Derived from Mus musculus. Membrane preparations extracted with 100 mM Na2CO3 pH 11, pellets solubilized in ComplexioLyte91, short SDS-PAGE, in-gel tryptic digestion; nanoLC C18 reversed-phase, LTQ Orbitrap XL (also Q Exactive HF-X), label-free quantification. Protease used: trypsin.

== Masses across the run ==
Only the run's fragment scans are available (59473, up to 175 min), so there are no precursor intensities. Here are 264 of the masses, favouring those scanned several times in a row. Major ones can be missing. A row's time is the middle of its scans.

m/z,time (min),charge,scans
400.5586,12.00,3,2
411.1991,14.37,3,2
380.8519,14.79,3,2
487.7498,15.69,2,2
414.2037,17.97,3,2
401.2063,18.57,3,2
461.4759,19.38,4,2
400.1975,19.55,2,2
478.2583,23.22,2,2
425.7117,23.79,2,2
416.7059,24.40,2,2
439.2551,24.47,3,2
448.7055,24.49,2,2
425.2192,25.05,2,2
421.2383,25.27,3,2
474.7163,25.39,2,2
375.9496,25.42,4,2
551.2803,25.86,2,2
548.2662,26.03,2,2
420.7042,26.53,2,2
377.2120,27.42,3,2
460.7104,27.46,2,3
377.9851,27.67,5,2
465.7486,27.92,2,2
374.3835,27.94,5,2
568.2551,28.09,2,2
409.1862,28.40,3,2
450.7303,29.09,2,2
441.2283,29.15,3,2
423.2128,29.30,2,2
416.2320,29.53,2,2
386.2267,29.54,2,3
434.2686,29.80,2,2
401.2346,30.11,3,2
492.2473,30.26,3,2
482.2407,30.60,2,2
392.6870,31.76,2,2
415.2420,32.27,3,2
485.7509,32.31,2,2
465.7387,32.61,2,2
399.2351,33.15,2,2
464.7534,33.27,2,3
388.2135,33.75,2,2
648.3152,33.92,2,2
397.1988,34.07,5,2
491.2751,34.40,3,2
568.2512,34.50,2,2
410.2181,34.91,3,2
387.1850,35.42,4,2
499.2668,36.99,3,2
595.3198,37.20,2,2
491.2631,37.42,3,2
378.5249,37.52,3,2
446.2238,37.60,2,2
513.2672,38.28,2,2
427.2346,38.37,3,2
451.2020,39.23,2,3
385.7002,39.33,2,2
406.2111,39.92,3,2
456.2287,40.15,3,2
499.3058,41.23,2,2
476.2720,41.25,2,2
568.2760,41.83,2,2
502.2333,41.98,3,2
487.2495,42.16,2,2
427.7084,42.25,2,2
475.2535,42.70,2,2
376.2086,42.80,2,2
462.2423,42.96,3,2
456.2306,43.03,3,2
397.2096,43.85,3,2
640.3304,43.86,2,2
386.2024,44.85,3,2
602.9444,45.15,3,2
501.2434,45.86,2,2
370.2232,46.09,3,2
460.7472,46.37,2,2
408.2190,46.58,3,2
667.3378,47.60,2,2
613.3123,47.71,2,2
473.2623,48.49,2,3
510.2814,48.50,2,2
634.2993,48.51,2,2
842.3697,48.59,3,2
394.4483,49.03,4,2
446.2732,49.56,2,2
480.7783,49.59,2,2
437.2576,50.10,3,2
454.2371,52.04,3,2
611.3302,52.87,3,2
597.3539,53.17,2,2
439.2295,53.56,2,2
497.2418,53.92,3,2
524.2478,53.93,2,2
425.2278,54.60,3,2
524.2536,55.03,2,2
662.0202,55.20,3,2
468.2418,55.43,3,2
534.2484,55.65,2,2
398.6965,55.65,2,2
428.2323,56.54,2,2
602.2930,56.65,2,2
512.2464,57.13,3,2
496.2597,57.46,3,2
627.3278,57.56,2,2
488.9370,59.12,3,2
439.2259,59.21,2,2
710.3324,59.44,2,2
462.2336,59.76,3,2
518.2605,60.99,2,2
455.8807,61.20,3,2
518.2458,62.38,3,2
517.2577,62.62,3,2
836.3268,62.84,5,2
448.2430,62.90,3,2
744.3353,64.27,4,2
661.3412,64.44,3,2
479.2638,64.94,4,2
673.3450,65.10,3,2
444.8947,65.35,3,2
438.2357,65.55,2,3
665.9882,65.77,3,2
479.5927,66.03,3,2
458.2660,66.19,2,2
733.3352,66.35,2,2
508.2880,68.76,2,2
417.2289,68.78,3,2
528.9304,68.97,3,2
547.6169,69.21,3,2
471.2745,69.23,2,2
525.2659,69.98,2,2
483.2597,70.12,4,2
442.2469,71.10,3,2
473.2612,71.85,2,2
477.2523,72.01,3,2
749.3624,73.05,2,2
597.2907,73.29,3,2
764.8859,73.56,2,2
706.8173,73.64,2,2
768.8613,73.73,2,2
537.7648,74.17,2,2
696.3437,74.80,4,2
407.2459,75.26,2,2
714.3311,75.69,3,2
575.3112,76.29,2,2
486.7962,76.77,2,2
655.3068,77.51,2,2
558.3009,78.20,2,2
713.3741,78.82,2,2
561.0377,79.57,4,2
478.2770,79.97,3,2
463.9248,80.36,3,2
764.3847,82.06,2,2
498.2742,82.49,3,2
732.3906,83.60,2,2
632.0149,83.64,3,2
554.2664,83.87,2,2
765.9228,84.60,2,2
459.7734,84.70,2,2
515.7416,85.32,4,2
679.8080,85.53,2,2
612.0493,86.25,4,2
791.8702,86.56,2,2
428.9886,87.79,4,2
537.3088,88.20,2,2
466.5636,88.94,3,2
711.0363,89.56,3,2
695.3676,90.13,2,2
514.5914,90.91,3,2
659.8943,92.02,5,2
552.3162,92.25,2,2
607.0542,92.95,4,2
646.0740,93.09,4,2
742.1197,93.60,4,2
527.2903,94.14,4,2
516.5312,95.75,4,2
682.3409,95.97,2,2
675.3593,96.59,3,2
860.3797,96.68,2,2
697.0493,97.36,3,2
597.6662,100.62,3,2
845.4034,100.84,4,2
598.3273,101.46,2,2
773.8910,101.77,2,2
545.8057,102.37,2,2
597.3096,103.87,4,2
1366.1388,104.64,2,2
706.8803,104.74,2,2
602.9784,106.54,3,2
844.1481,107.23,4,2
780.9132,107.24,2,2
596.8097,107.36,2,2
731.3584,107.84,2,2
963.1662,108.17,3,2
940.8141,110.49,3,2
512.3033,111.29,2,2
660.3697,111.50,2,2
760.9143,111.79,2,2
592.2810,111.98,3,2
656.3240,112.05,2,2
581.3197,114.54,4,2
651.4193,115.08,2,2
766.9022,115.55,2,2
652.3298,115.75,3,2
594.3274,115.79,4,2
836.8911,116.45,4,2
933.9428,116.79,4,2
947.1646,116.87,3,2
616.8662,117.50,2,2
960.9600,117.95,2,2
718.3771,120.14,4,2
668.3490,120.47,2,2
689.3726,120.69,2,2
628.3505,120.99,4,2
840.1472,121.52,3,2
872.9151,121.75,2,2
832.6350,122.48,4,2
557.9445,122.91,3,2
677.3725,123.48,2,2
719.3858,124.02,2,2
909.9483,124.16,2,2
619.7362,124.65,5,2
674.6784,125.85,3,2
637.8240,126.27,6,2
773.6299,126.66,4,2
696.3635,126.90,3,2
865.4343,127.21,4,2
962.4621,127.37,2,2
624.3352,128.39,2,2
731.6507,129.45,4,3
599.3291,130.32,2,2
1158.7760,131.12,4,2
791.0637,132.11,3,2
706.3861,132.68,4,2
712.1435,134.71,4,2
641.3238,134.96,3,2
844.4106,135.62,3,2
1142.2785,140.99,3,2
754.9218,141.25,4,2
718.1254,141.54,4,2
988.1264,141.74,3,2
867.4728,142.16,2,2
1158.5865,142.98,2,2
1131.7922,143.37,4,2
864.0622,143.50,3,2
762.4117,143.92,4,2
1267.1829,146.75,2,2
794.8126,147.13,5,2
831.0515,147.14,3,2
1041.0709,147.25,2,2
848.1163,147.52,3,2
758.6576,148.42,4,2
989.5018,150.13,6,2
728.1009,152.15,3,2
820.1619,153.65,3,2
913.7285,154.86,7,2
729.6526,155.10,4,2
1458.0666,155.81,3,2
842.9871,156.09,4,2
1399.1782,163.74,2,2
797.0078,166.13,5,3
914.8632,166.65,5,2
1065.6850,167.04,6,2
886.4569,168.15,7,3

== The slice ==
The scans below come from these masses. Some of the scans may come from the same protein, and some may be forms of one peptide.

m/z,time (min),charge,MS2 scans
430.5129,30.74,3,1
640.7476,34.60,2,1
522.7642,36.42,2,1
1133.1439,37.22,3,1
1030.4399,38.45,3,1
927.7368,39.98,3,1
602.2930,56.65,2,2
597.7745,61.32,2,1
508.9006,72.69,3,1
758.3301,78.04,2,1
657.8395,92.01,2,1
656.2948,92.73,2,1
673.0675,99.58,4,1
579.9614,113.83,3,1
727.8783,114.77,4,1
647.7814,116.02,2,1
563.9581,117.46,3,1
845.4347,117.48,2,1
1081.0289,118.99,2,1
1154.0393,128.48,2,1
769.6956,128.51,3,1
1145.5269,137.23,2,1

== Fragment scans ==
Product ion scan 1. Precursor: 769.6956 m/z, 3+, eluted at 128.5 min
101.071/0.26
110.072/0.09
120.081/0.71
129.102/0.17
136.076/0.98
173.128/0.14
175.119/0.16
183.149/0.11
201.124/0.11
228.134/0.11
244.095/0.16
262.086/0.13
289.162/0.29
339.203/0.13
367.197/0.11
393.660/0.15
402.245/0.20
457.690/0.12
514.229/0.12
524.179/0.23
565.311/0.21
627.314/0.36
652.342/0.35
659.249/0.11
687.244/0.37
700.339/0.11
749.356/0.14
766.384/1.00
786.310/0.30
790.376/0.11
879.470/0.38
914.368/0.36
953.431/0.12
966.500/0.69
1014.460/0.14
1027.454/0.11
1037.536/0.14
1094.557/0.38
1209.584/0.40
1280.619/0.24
Call: C(cam)TFDYVQIADGASINSYLGGR
Confidence: 0.99
Annotation: 175.119 [y1]; 289.162 [y3]; 402.245 [y4]; 565.311 [y5]; 652.342 [y6]; 766.384 [y7]; 879.470 [y8]; 966.500 [y9]; 1037.536 [y10]; 1094.557 [y11]; 1209.584 [y12]; 1280.619 [y13]; 262.086 [b2]; 524.179 [b4]; 687.244 [b5]; 786.310 [b6]; 914.368 [b7]; 1027.454 [b8]; 749.356 [y7-NH3]; 659.249 [a5]; 173.128 [internal SI-CO]; 201.124 [internal SI]; 228.134 [internal VQ]; 244.095 [internal ADG]; 101.071 [Imm-Q]; 120.081 [Imm-F]; 136.076 [Imm-Y]

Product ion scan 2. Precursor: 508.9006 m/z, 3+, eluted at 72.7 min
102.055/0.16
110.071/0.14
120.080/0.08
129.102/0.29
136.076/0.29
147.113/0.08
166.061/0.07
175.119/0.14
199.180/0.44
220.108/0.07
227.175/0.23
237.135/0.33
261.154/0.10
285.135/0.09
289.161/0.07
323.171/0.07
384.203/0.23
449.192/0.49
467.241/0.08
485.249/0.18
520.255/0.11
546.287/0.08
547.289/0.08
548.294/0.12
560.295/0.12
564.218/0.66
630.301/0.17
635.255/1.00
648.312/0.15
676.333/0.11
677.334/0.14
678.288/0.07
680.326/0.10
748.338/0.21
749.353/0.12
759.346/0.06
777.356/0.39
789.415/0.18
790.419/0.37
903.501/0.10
Call: VHFTYEIADC(cam)NR
Confidence: 0.99
Annotation: 175.119 [y1]; 289.161 [y2]; 449.192 [y3]; 564.218 [y4]; 635.255 [y5]; 748.338 [y6]; 237.135 [b2]; 384.203 [b3]; 485.249 [b4]; 648.312 [b5]; 777.356 [b6]; 467.241 [b4-H2O]; 630.301 [b5-H2O]; 759.346 [b6-H2O]; 285.135 [internal HF]; 102.055 [Imm-E]; 110.071 [Imm-H]; 120.080 [Imm-F]; 136.076 [Imm-Y]

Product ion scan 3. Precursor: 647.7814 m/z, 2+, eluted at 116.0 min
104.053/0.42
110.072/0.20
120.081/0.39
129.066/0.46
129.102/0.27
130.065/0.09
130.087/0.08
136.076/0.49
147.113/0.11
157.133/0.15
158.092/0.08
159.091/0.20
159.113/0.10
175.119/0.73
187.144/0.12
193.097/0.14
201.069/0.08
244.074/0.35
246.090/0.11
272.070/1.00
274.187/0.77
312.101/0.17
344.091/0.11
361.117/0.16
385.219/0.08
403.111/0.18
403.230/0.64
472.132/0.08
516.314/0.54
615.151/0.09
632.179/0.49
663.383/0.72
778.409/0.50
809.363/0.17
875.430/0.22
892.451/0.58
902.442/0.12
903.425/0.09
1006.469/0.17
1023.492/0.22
Call: (pyro)-QC(cam)MNDFLEVR
Confidence: 0.99
Annotation: 175.119 [y1]; 274.187 [y2]; 403.230 [y3]; 516.314 [y4]; 663.383 [y5]; 778.409 [y6]; 892.451 [y7]; 1023.492 [y8]; 272.070 [b2]; 403.111 [b3]; 632.179 [b5]; 158.092 [y1-NH3]; 385.219 [y3-H2O]; 875.430 [y7-NH3]; 1006.469 [y8-NH3]; 615.151 [b5-NH3]; 244.074 [a2]; 246.090 [internal MN]; 361.117 [internal MND]; 104.053 [Imm-M]; 120.081 [Imm-F]

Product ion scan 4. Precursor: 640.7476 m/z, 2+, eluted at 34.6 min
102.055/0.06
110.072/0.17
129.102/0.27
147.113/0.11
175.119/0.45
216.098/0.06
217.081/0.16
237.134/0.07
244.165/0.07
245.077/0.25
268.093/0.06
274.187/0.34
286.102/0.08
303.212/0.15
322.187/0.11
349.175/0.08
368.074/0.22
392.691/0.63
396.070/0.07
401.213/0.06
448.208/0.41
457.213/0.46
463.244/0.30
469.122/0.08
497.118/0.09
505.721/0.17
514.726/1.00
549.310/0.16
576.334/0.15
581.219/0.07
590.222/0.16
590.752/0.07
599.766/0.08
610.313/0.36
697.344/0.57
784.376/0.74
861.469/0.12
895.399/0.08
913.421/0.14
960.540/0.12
Call: TC(triox)DESSFC(cam)KR
Confidence: 0.90
Annotation: 175.119 [y1]; 303.212 [y2]; 463.244 [y3]; 610.313 [y4]; 697.344 [y5]; 349.175 [y5(2+)]; 784.376 [y6]; 392.691 [y6(2+)]; 913.421 [y7]; 457.213 [y7(2+)]; 514.726 [y8(2+)]; 590.222 [y9(2+)]; 368.074 [b3]; 497.118 [b4]; 895.399 [y7-H2O]; 448.208 [y7-H2O(2+)]; 505.721 [y8-H2O(2+)]; 581.219 [y9-H2O(2+)]; 469.122 [a4]; 217.081 [internal ES]; 245.077 [internal DE]; 396.070 [internal C(triox)DE]; 102.055 [Imm-E]

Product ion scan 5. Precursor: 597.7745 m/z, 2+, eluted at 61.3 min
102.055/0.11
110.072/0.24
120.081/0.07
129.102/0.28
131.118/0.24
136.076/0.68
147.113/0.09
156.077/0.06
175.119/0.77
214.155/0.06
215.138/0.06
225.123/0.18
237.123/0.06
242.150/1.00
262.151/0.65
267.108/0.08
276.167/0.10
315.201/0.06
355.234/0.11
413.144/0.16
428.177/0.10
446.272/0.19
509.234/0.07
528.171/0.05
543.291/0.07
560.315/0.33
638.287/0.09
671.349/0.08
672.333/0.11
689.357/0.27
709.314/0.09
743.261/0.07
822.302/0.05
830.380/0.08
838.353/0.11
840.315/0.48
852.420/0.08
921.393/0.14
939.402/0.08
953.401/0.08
Call: LQLPSQDC(triox)SR
Confidence: 0.90
Annotation: 175.119 [y1]; 262.151 [y2]; 413.144 [y3]; 528.171 [y4]; 743.261 [y6]; 840.315 [y7]; 953.401 [y8]; 242.150 [b2]; 355.234 [b3]; 822.302 [y7-H2O]; 225.123 [b2-NH3]; 214.155 [a2]; 428.177 [internal PSQD]

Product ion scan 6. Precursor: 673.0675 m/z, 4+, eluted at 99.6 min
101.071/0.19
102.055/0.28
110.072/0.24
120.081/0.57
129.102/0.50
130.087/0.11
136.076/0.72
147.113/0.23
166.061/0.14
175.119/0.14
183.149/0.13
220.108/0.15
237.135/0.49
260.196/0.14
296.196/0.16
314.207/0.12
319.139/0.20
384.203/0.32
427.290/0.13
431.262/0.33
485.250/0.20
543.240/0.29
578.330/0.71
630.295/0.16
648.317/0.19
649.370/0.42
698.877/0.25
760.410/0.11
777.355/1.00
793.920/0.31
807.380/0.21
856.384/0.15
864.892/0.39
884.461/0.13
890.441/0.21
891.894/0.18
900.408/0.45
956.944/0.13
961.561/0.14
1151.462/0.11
Compared with scan 2, the neutral mass is about 1164.56 Da heavier. Shared peaks include that scan's b2, b3, b4, b5 and b6.
Call: VHFTYEIADC(cam)NREYNQAFGNLK
Confidence: 0.99
Annotation: 147.113 [y1]; 260.196 [y2]; 431.262 [y4]; 578.330 [y5]; 649.370 [y6]; 807.380 [y13(2+)]; 864.892 [y14(2+)]; 900.408 [y15(2+)]; 956.944 [y16(2+)]; 237.135 [b2]; 384.203 [b3]; 485.250 [b4]; 648.317 [b5]; 777.355 [b6]; 890.441 [b7]; 129.102 [y1-H2O]; 130.087 [y1-NH3]; 856.384 [y14-NH3(2+)]; 891.894 [y15-NH3(2+)]; 319.139 [internal FGN]; 101.071 [Imm-Q]; 102.055 [Imm-E]; 110.072 [Imm-H]; 120.081 [Imm-F]; 136.076 [Imm-Y]

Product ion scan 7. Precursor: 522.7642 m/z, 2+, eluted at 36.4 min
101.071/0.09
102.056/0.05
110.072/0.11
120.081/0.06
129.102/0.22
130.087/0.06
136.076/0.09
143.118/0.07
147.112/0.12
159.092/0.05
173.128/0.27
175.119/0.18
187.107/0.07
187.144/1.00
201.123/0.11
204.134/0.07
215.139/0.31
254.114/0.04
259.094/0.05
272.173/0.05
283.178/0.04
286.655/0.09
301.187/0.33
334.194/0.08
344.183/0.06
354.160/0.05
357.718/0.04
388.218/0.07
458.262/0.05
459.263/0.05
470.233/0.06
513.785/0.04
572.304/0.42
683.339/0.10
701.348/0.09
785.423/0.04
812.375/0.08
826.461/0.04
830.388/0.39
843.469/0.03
Call: TLEEPSSPGK
Confidence: 0.99
Annotation: 147.112 [y1]; 204.134 [y2]; 301.187 [y3]; 388.218 [y4]; 572.304 [y6]; 286.655 [y6(2+)]; 701.348 [y7]; 830.388 [y8]; 215.139 [b2]; 344.183 [b3]; 129.102 [y1-H2O]; 130.087 [y1-NH3]; 187.107 [y2-NH3]; 283.178 [y3-H2O]; 683.339 [y7-H2O]; 812.375 [y8-H2O]; 187.144 [a2]; 259.094 [internal EE]; 102.056 [Imm-E]

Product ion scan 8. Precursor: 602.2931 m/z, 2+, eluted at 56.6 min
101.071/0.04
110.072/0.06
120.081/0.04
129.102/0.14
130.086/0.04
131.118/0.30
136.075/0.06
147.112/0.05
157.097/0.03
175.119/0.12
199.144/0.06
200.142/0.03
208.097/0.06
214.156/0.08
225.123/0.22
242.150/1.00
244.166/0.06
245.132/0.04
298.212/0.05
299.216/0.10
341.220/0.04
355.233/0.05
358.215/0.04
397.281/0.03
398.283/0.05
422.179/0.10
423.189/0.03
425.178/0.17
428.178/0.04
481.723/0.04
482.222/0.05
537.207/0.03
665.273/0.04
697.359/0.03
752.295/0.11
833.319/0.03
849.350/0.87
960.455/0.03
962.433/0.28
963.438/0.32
Against scan 5, this peptide measures about 9.04 Da heavier. Shared peaks include scan 5's b2, b3 and y1. Moved by the same mass: that scan's y3 to 422.179, y4 to 537.207, y6 to 752.295, y7 to 849.350, y8 to 962.433.
Call: LQLPSQDC(cam)SR
Confidence: 0.99
Annotation: 175.119 [y1]; 422.179 [y3]; 537.207 [y4]; 752.295 [y6]; 849.350 [y7]; 425.178 [y7(2+)]; 962.433 [y8]; 481.723 [y8(2+)]; 242.150 [b2]; 355.233 [b3]; 225.123 [b2-NH3]; 214.156 [a2]; 428.178 [internal PSQD]; 101.071 [Imm-Q]; 482.222 [y8(2+) iso1]; 963.438 [y8 iso1]

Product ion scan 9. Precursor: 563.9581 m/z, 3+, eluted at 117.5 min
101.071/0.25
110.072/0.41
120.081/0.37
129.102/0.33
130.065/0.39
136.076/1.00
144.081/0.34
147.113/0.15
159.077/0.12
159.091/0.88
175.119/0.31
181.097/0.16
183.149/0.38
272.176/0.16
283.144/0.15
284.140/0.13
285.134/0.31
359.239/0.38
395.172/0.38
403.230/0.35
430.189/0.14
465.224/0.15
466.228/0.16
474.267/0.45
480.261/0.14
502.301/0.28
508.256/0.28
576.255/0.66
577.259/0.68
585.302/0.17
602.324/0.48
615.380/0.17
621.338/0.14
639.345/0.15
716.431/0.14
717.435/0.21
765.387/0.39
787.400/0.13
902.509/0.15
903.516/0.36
Call: EPWLLASQYQDAIR
Confidence: 0.90
Annotation: 175.119 [y1]; 359.239 [y3]; 474.267 [y4]; 602.324 [y5]; 765.387 [y6]; 639.345 [b5]; 585.302 [y5-NH3]; 395.172 [b3-H2O]; 508.256 [b4-H2O]; 621.338 [b5-H2O]; 159.077 [internal AS]; 284.140 [internal PW]; 101.071 [Imm-Q]; 136.076 [Imm-Y]; 159.091 [Imm-W]
Probable co-eluting peptide: HFYQPIWTLVGAGAK (3+, m/z 563.30): 147.113 [y1]; 285.134 [b2]; 403.230 [y5]; 502.301 [y6]; 576.255 [b4]; 615.380 [y7]; 716.431 [y8]; 902.509 [y9]

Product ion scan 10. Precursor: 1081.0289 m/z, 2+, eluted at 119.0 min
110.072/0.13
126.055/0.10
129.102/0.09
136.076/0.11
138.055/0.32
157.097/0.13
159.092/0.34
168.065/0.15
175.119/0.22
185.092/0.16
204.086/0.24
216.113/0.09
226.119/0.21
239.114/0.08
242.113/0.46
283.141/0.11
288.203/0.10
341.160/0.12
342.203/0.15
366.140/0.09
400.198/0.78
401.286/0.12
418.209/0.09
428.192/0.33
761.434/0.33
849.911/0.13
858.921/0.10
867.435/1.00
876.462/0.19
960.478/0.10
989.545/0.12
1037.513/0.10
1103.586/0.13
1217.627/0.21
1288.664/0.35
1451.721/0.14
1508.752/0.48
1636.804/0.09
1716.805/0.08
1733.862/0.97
Call: SPGWPQGYANNLDC(cam)SIILR
Confidence: 0.99
Annotation: 175.119 [y1]; 288.203 [y2]; 401.286 [y3]; 761.434 [y6]; 876.462 [y7]; 989.545 [y8]; 1103.586 [y9]; 1217.627 [y10]; 1288.664 [y11]; 1451.721 [y12]; 1508.752 [y13]; 1636.804 [y14]; 1733.862 [y15]; 867.435 [y15(2+)]; 960.478 [y16(2+)]; 1037.513 [y18(2+)]; 185.092 [b2]; 242.113 [b3]; 428.192 [b4]; 858.921 [y15-NH3(2+)]; 157.097 [a2]; 400.198 [a4]; 226.119 [internal PQ]; 283.141 [internal PQG]; 341.160 [internal PGW]; 136.076 [Imm-Y]; 159.092 [Imm-W]

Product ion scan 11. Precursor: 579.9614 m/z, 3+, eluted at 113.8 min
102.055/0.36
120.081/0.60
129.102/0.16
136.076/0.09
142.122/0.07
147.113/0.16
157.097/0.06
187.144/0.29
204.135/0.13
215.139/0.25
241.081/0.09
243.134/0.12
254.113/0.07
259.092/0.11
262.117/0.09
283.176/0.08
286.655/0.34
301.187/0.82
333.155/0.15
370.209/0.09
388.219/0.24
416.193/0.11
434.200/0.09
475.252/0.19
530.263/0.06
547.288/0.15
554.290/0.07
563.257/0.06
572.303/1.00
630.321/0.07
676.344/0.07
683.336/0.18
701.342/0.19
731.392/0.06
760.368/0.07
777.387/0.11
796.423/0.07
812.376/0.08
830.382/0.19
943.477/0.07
Relative to scan 7, the neutral mass is about 693.35 Da heavier. The peaks in common include that scan's y1, y2, y3, y4, y6, y6(2+), y7 and y8.
Call: LTFNAFTLEEPSSPGK
Confidence: 0.99
Annotation: 147.113 [y1]; 204.135 [y2]; 301.187 [y3]; 388.219 [y4]; 475.252 [y5]; 572.303 [y6]; 286.655 [y6(2+)]; 701.342 [y7]; 830.382 [y8]; 943.477 [y9]; 215.139 [b2]; 547.288 [b5]; 129.102 [y1-H2O]; 283.176 [y3-H2O]; 370.209 [y4-H2O]; 554.290 [y6-H2O]; 683.336 [y7-H2O]; 812.376 [y8-H2O]; 530.263 [b5-NH3]; 676.344 [b6-H2O]; 777.387 [b7-H2O]; 187.144 [a2]; 241.081 [internal EE-H2O]; 243.134 [internal LE]; 259.092 [internal EE]; 262.117 [internal FN]; 333.155 [internal FNA]; 434.200 [internal TFNA]; 102.055 [Imm-E]; 120.081 [Imm-F]

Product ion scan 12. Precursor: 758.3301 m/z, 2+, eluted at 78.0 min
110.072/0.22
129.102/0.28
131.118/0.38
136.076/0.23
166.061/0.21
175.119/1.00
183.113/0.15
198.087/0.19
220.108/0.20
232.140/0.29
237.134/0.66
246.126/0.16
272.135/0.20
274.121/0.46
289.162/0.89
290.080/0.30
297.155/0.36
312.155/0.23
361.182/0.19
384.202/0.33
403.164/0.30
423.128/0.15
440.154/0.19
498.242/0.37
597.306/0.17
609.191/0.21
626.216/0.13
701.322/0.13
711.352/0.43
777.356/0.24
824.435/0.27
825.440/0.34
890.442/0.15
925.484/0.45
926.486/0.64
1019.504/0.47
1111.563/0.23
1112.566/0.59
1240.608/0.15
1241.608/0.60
Relative to scan 2, this peptide measures about 9.03 Da lighter. The peaks in common include that scan's b2, b3, b6, y1 and y2. Moved by the same mass: that scan's y3 to 440.154, y5 to 626.216.
Call: VHFTYEIADC(triox)NR
Confidence: 0.90
Annotation: 175.119 [y1]; 289.162 [y2]; 440.154 [y3]; 626.216 [y5]; 237.134 [b2]; 384.202 [b3]; 777.356 [b6]; 890.442 [b7]; 272.135 [y2-NH3]; 423.128 [y3-NH3]; 609.191 [y5-NH3]; 110.072 [Imm-H]; 136.076 [Imm-Y]

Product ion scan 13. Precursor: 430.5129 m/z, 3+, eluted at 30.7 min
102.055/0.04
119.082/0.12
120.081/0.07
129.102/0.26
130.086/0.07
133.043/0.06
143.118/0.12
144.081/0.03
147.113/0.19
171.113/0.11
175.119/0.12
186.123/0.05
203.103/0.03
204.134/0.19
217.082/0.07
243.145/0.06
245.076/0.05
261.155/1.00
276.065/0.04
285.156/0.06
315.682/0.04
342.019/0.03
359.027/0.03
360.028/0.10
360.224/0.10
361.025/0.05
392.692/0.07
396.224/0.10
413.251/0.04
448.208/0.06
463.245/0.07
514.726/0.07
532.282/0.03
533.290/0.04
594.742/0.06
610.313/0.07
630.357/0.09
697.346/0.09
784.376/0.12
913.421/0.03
Compared with scan 4, the neutral mass is about 9.04 Da heavier. Recurring here: scan 4's y1, y3, y4, y5, y6, y6(2+), y7 and y8(2+). Shifted by that mass, divided by the ion's charge: that scan's y9(2+) to 594.742.
Call: TC(cam)DESSFC(cam)KR
Confidence: 0.99
Annotation: 175.119 [y1]; 463.245 [y3]; 610.313 [y4]; 697.346 [y5]; 784.376 [y6]; 392.692 [y6(2+)]; 913.421 [y7]; 514.726 [y8(2+)]; 594.742 [y9(2+)]; 448.208 [y7-H2O(2+)]; 102.055 [Imm-E]; 120.081 [Imm-F]; 133.043 [Imm-C(cam)]

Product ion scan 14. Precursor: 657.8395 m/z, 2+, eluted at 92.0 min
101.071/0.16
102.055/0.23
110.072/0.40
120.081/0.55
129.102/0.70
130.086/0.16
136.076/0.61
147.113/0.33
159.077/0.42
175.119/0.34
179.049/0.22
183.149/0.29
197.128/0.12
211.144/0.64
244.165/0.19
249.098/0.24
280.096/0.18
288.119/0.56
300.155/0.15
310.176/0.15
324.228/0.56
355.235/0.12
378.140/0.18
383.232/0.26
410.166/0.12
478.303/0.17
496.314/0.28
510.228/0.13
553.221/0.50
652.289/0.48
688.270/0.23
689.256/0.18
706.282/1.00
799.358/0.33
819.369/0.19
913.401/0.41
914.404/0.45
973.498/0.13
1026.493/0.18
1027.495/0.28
Call: ATPLIIPGSANTC(cam)
Confidence: 0.90
Annotation: 179.049 [y1]; 280.096 [y2]; 706.282 [y7]; 819.369 [y8]; 383.232 [b4]; 496.314 [b5]; 688.270 [y7-H2O]; 689.256 [y7-NH3]; 478.303 [b5-H2O]; 355.235 [a4]; 324.228 [internal PLI]

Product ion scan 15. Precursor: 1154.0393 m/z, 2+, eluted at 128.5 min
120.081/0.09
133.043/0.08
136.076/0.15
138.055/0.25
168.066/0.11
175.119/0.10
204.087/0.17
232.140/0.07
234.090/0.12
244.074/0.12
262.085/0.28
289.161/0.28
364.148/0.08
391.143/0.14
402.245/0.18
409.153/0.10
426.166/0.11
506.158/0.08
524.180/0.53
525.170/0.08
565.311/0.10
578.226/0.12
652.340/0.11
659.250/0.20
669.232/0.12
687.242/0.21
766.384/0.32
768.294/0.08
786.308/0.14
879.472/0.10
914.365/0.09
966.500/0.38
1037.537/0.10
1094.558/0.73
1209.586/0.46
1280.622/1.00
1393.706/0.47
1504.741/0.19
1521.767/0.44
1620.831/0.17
Same neutral mass as scan 1, in a different charge state and at about the same time. The peaks in common include that scan's y6, y7, y8, y9, y10, y11, y12 and y13.
Call: C(cam)TFDYVQIADGASINSYLGGR
Confidence: 0.99
Annotation: 175.119 [y1]; 232.140 [y2]; 289.161 [y3]; 402.245 [y4]; 565.311 [y5]; 652.340 [y6]; 766.384 [y7]; 879.472 [y8]; 966.500 [y9]; 1037.537 [y10]; 1094.558 [y11]; 1209.586 [y12]; 1280.622 [y13]; 1393.706 [y14]; 1521.767 [y15]; 1620.831 [y16]; 262.085 [b2]; 409.153 [b3]; 524.180 [b4]; 687.242 [b5]; 786.308 [b6]; 914.365 [b7]; 1504.741 [y15-NH3]; 244.074 [b2-H2O]; 391.143 [b3-H2O]; 669.232 [b5-H2O]; 133.043 [a1]; 234.090 [a2]; 659.250 [a5]; 364.148 [internal TFD]; 426.166 [internal FDY]; 120.081 [Imm-F]; 136.076 [Imm-Y]

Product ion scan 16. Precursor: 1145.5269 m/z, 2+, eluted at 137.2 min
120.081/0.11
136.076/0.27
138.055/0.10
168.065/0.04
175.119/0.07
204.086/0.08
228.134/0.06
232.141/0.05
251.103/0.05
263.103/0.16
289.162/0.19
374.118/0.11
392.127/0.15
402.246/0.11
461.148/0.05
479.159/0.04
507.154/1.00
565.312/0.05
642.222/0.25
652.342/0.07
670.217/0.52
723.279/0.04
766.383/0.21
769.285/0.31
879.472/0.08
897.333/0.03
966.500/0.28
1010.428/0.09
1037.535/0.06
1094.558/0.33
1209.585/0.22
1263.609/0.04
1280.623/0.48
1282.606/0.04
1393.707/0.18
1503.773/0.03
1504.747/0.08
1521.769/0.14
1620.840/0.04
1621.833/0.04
Against scan 15, the neutral mass is about 17.02 Da lighter. The peaks in common include that scan's y9, y10, y11, y12, y13, y14, y15 and y16. Shifted by that mass: scan 15's b3 to 392.127, b4 to 507.154, b5 to 670.217, b6 to 769.285.
Call: C(pyrocam)TFDYVQIADGASINSYLGGR
Confidence: 0.70
Annotation: 175.119 [y1]; 232.141 [y2]; 289.162 [y3]; 402.246 [y4]; 565.312 [y5]; 652.342 [y6]; 766.383 [y7]; 879.472 [y8]; 966.500 [y9]; 1037.535 [y10]; 1094.558 [y11]; 1209.585 [y12]; 1280.623 [y13]; 1393.707 [y14]; 1521.769 [y15]; 1620.840 [y16]; 392.127 [b3]; 507.154 [b4]; 670.217 [b5]; 769.285 [b6]; 1010.428 [b8]; 1504.747 [y15-NH3]; 374.118 [b3-H2O]; 479.159 [a4]; 642.222 [a5]; 228.134 [internal VQ]; 251.103 [internal SY]; 263.103 [internal FD]; 120.081 [Imm-F]; 136.076 [Imm-Y]; 1621.833 [y16 iso1]

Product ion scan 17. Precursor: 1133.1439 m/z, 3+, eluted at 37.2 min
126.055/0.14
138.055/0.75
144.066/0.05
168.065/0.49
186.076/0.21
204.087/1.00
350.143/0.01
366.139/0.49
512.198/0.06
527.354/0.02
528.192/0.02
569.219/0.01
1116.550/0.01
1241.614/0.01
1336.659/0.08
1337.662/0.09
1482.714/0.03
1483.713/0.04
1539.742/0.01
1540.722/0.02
Call: not identified

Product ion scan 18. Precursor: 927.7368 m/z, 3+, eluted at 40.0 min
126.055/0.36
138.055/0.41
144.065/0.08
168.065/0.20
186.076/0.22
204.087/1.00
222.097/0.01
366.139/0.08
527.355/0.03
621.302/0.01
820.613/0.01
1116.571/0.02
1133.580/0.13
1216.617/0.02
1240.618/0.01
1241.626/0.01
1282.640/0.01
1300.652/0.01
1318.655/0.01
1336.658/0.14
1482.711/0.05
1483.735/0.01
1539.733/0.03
Call: unidentified

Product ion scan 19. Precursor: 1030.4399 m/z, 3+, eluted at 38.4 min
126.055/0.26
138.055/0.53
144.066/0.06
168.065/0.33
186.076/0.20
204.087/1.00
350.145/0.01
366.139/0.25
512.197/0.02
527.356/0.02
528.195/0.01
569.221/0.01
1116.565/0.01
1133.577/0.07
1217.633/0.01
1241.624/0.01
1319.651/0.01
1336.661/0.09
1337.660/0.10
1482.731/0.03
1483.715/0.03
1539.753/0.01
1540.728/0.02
Call: unassigned

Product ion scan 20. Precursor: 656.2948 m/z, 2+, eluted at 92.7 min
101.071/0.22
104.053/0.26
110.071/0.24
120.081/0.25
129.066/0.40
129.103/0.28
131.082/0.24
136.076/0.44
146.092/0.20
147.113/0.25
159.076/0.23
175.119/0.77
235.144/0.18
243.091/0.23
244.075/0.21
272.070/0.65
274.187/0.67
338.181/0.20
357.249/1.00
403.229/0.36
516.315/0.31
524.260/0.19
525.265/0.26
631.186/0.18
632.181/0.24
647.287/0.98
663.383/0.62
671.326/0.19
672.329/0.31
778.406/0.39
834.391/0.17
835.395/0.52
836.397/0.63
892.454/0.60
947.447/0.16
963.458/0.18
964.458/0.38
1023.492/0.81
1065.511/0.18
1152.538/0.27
Relative to scan 3, the neutral mass is about 17.03 Da heavier. The peaks in common include that scan's y1, y2, y3, y4, y5, y6, y7 and y8.
Call: QC(cam)MNDFLEVR
Confidence: 0.99
Annotation: 175.119 [y1]; 274.187 [y2]; 403.229 [y3]; 516.315 [y4]; 663.383 [y5]; 778.406 [y6]; 892.454 [y7]; 1023.492 [y8]; 272.070 [b2-NH3]; 632.181 [b5-NH3]; 101.071 [a1]; 647.287 [precursor-H2O(2+)]; 104.053 [Imm-M]; 120.081 [Imm-F]

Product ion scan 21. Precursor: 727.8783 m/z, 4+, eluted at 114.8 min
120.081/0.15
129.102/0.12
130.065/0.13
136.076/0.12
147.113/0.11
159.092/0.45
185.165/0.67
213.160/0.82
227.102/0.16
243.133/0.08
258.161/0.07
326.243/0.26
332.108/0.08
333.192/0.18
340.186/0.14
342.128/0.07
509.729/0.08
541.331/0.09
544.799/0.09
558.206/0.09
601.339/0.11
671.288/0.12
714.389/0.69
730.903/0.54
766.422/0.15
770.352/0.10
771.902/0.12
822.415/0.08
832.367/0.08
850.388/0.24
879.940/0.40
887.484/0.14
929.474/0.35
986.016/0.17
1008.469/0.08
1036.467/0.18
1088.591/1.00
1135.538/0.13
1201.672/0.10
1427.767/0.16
Call: RPFSTC(cam)TWVIEAPPHQQVQITVWK
Confidence: 0.90
Annotation: 147.113 [y1]; 333.192 [y2]; 730.903 [y12(2+)]; 766.422 [y13(2+)]; 887.484 [y15(2+)]; 850.388 [b7]; 1036.467 [b8]; 1135.538 [b9]; 129.102 [y1-H2O]; 509.729 [b8-H2O(2+)]; 1008.469 [a8]; 120.081 [Imm-F]; 159.092 [Imm-W]
Probable co-eluting peptide: VLIVSEDPELPYMRPPLSK (3+, m/z 728.40): 213.160 [b2]; 326.243 [b3]; 541.331 [y5]; 1088.591 [y9]; 1201.672 [y10]; 1427.767 [y12]

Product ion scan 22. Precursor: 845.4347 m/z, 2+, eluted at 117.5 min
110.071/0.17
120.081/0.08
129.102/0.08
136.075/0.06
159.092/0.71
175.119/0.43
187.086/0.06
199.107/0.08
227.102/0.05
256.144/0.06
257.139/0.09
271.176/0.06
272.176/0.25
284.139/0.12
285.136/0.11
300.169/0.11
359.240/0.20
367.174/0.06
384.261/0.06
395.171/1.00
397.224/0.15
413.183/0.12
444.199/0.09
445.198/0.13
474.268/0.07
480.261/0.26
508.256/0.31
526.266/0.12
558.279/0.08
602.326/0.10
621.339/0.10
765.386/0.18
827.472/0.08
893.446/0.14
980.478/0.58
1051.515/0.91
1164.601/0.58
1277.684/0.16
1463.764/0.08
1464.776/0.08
The same neutral mass as scan 9, in a different charge state and at about the same time. Shared peaks include that scan's y1, y3, y4, y5 and y6.
Call: EPWLLASQYQDAIR
Confidence: 0.99
Annotation: 175.119 [y1]; 359.240 [y3]; 474.268 [y4]; 602.326 [y5]; 765.386 [y6]; 893.446 [y7]; 980.478 [y8]; 1051.515 [y9]; 1164.601 [y10]; 1277.684 [y11]; 1463.764 [y12]; 227.102 [b2]; 413.183 [b3]; 526.266 [b4]; 271.176 [y2-NH3]; 395.171 [b3-H2O]; 508.256 [b4-H2O]; 621.339 [b5-H2O]; 199.107 [a2]; 256.144 [internal PW-CO]; 272.176 [internal WL-CO]; 284.139 [internal PW]; 300.169 [internal WL]; 397.224 [internal PWL]; 136.075 [Imm-Y]; 159.092 [Imm-W]; 1464.776 [y12 iso1]

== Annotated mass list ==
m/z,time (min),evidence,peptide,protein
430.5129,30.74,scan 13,TC(cam)DESSFC(cam)KR,Ganab
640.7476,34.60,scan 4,TC(triox)DESSFC(cam)KR,Ganab
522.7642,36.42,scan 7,TLEEPSSPGK,Cubn
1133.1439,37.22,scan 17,no label,-
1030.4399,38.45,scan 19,no label,-
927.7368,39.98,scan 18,no label,-
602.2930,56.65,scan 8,LQLPSQDC(cam)SR,Cubn
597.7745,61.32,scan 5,LQLPSQDC(triox)SR,Cubn
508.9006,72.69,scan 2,VHFTYEIADC(cam)NR,Cubn
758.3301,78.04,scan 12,VHFTYEIADC(triox)NR,Cubn
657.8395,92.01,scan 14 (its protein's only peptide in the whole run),ATPLIIPGSANTC(cam),Fxyd4 (rests on one peptide)
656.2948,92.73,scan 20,QC(cam)MNDFLEVR,Cubn
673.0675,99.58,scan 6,VHFTYEIADC(cam)NREYNQAFGNLK,Cubn
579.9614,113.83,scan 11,LTFNAFTLEEPSSPGK,Cubn
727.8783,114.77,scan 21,RPFSTC(cam)TWVIEAPPHQQVQITVWK,Cubn
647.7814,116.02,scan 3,(pyro)-QC(cam)MNDFLEVR,Cubn
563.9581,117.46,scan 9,EPWLLASQYQDAIR,Ganab
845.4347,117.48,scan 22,EPWLLASQYQDAIR,Ganab
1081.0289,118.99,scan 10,SPGWPQGYANNLDC(cam)SIILR,Cubn
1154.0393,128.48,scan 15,C(cam)TFDYVQIADGASINSYLGGR,Cubn
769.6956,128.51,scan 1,C(cam)TFDYVQIADGASINSYLGGR,Cubn
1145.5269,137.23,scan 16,C(pyrocam)TFDYVQIADGASINSYLGGR (uncertain),"Cubn, if the peptide is right"

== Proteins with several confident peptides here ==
- Scans 1, 2, 3, 5, 6, 7, 8, 10, 11, 12, 15, 20 and 21: 9 peptides of Cubilin (Cubn, Q9JLB4). These scans cover residues 3199-3235, 3301-3334, 3386-3426 and 3447-3456 of its 3623 residues. Scan 16 may belong here too.
- Scans 4, 9, 13 and 22: 2 peptides of Neutral alpha-glucosidase AB (Ganab, Q8BHN3). These scans cover residues 40-49 and 685-698 of its 944 residues.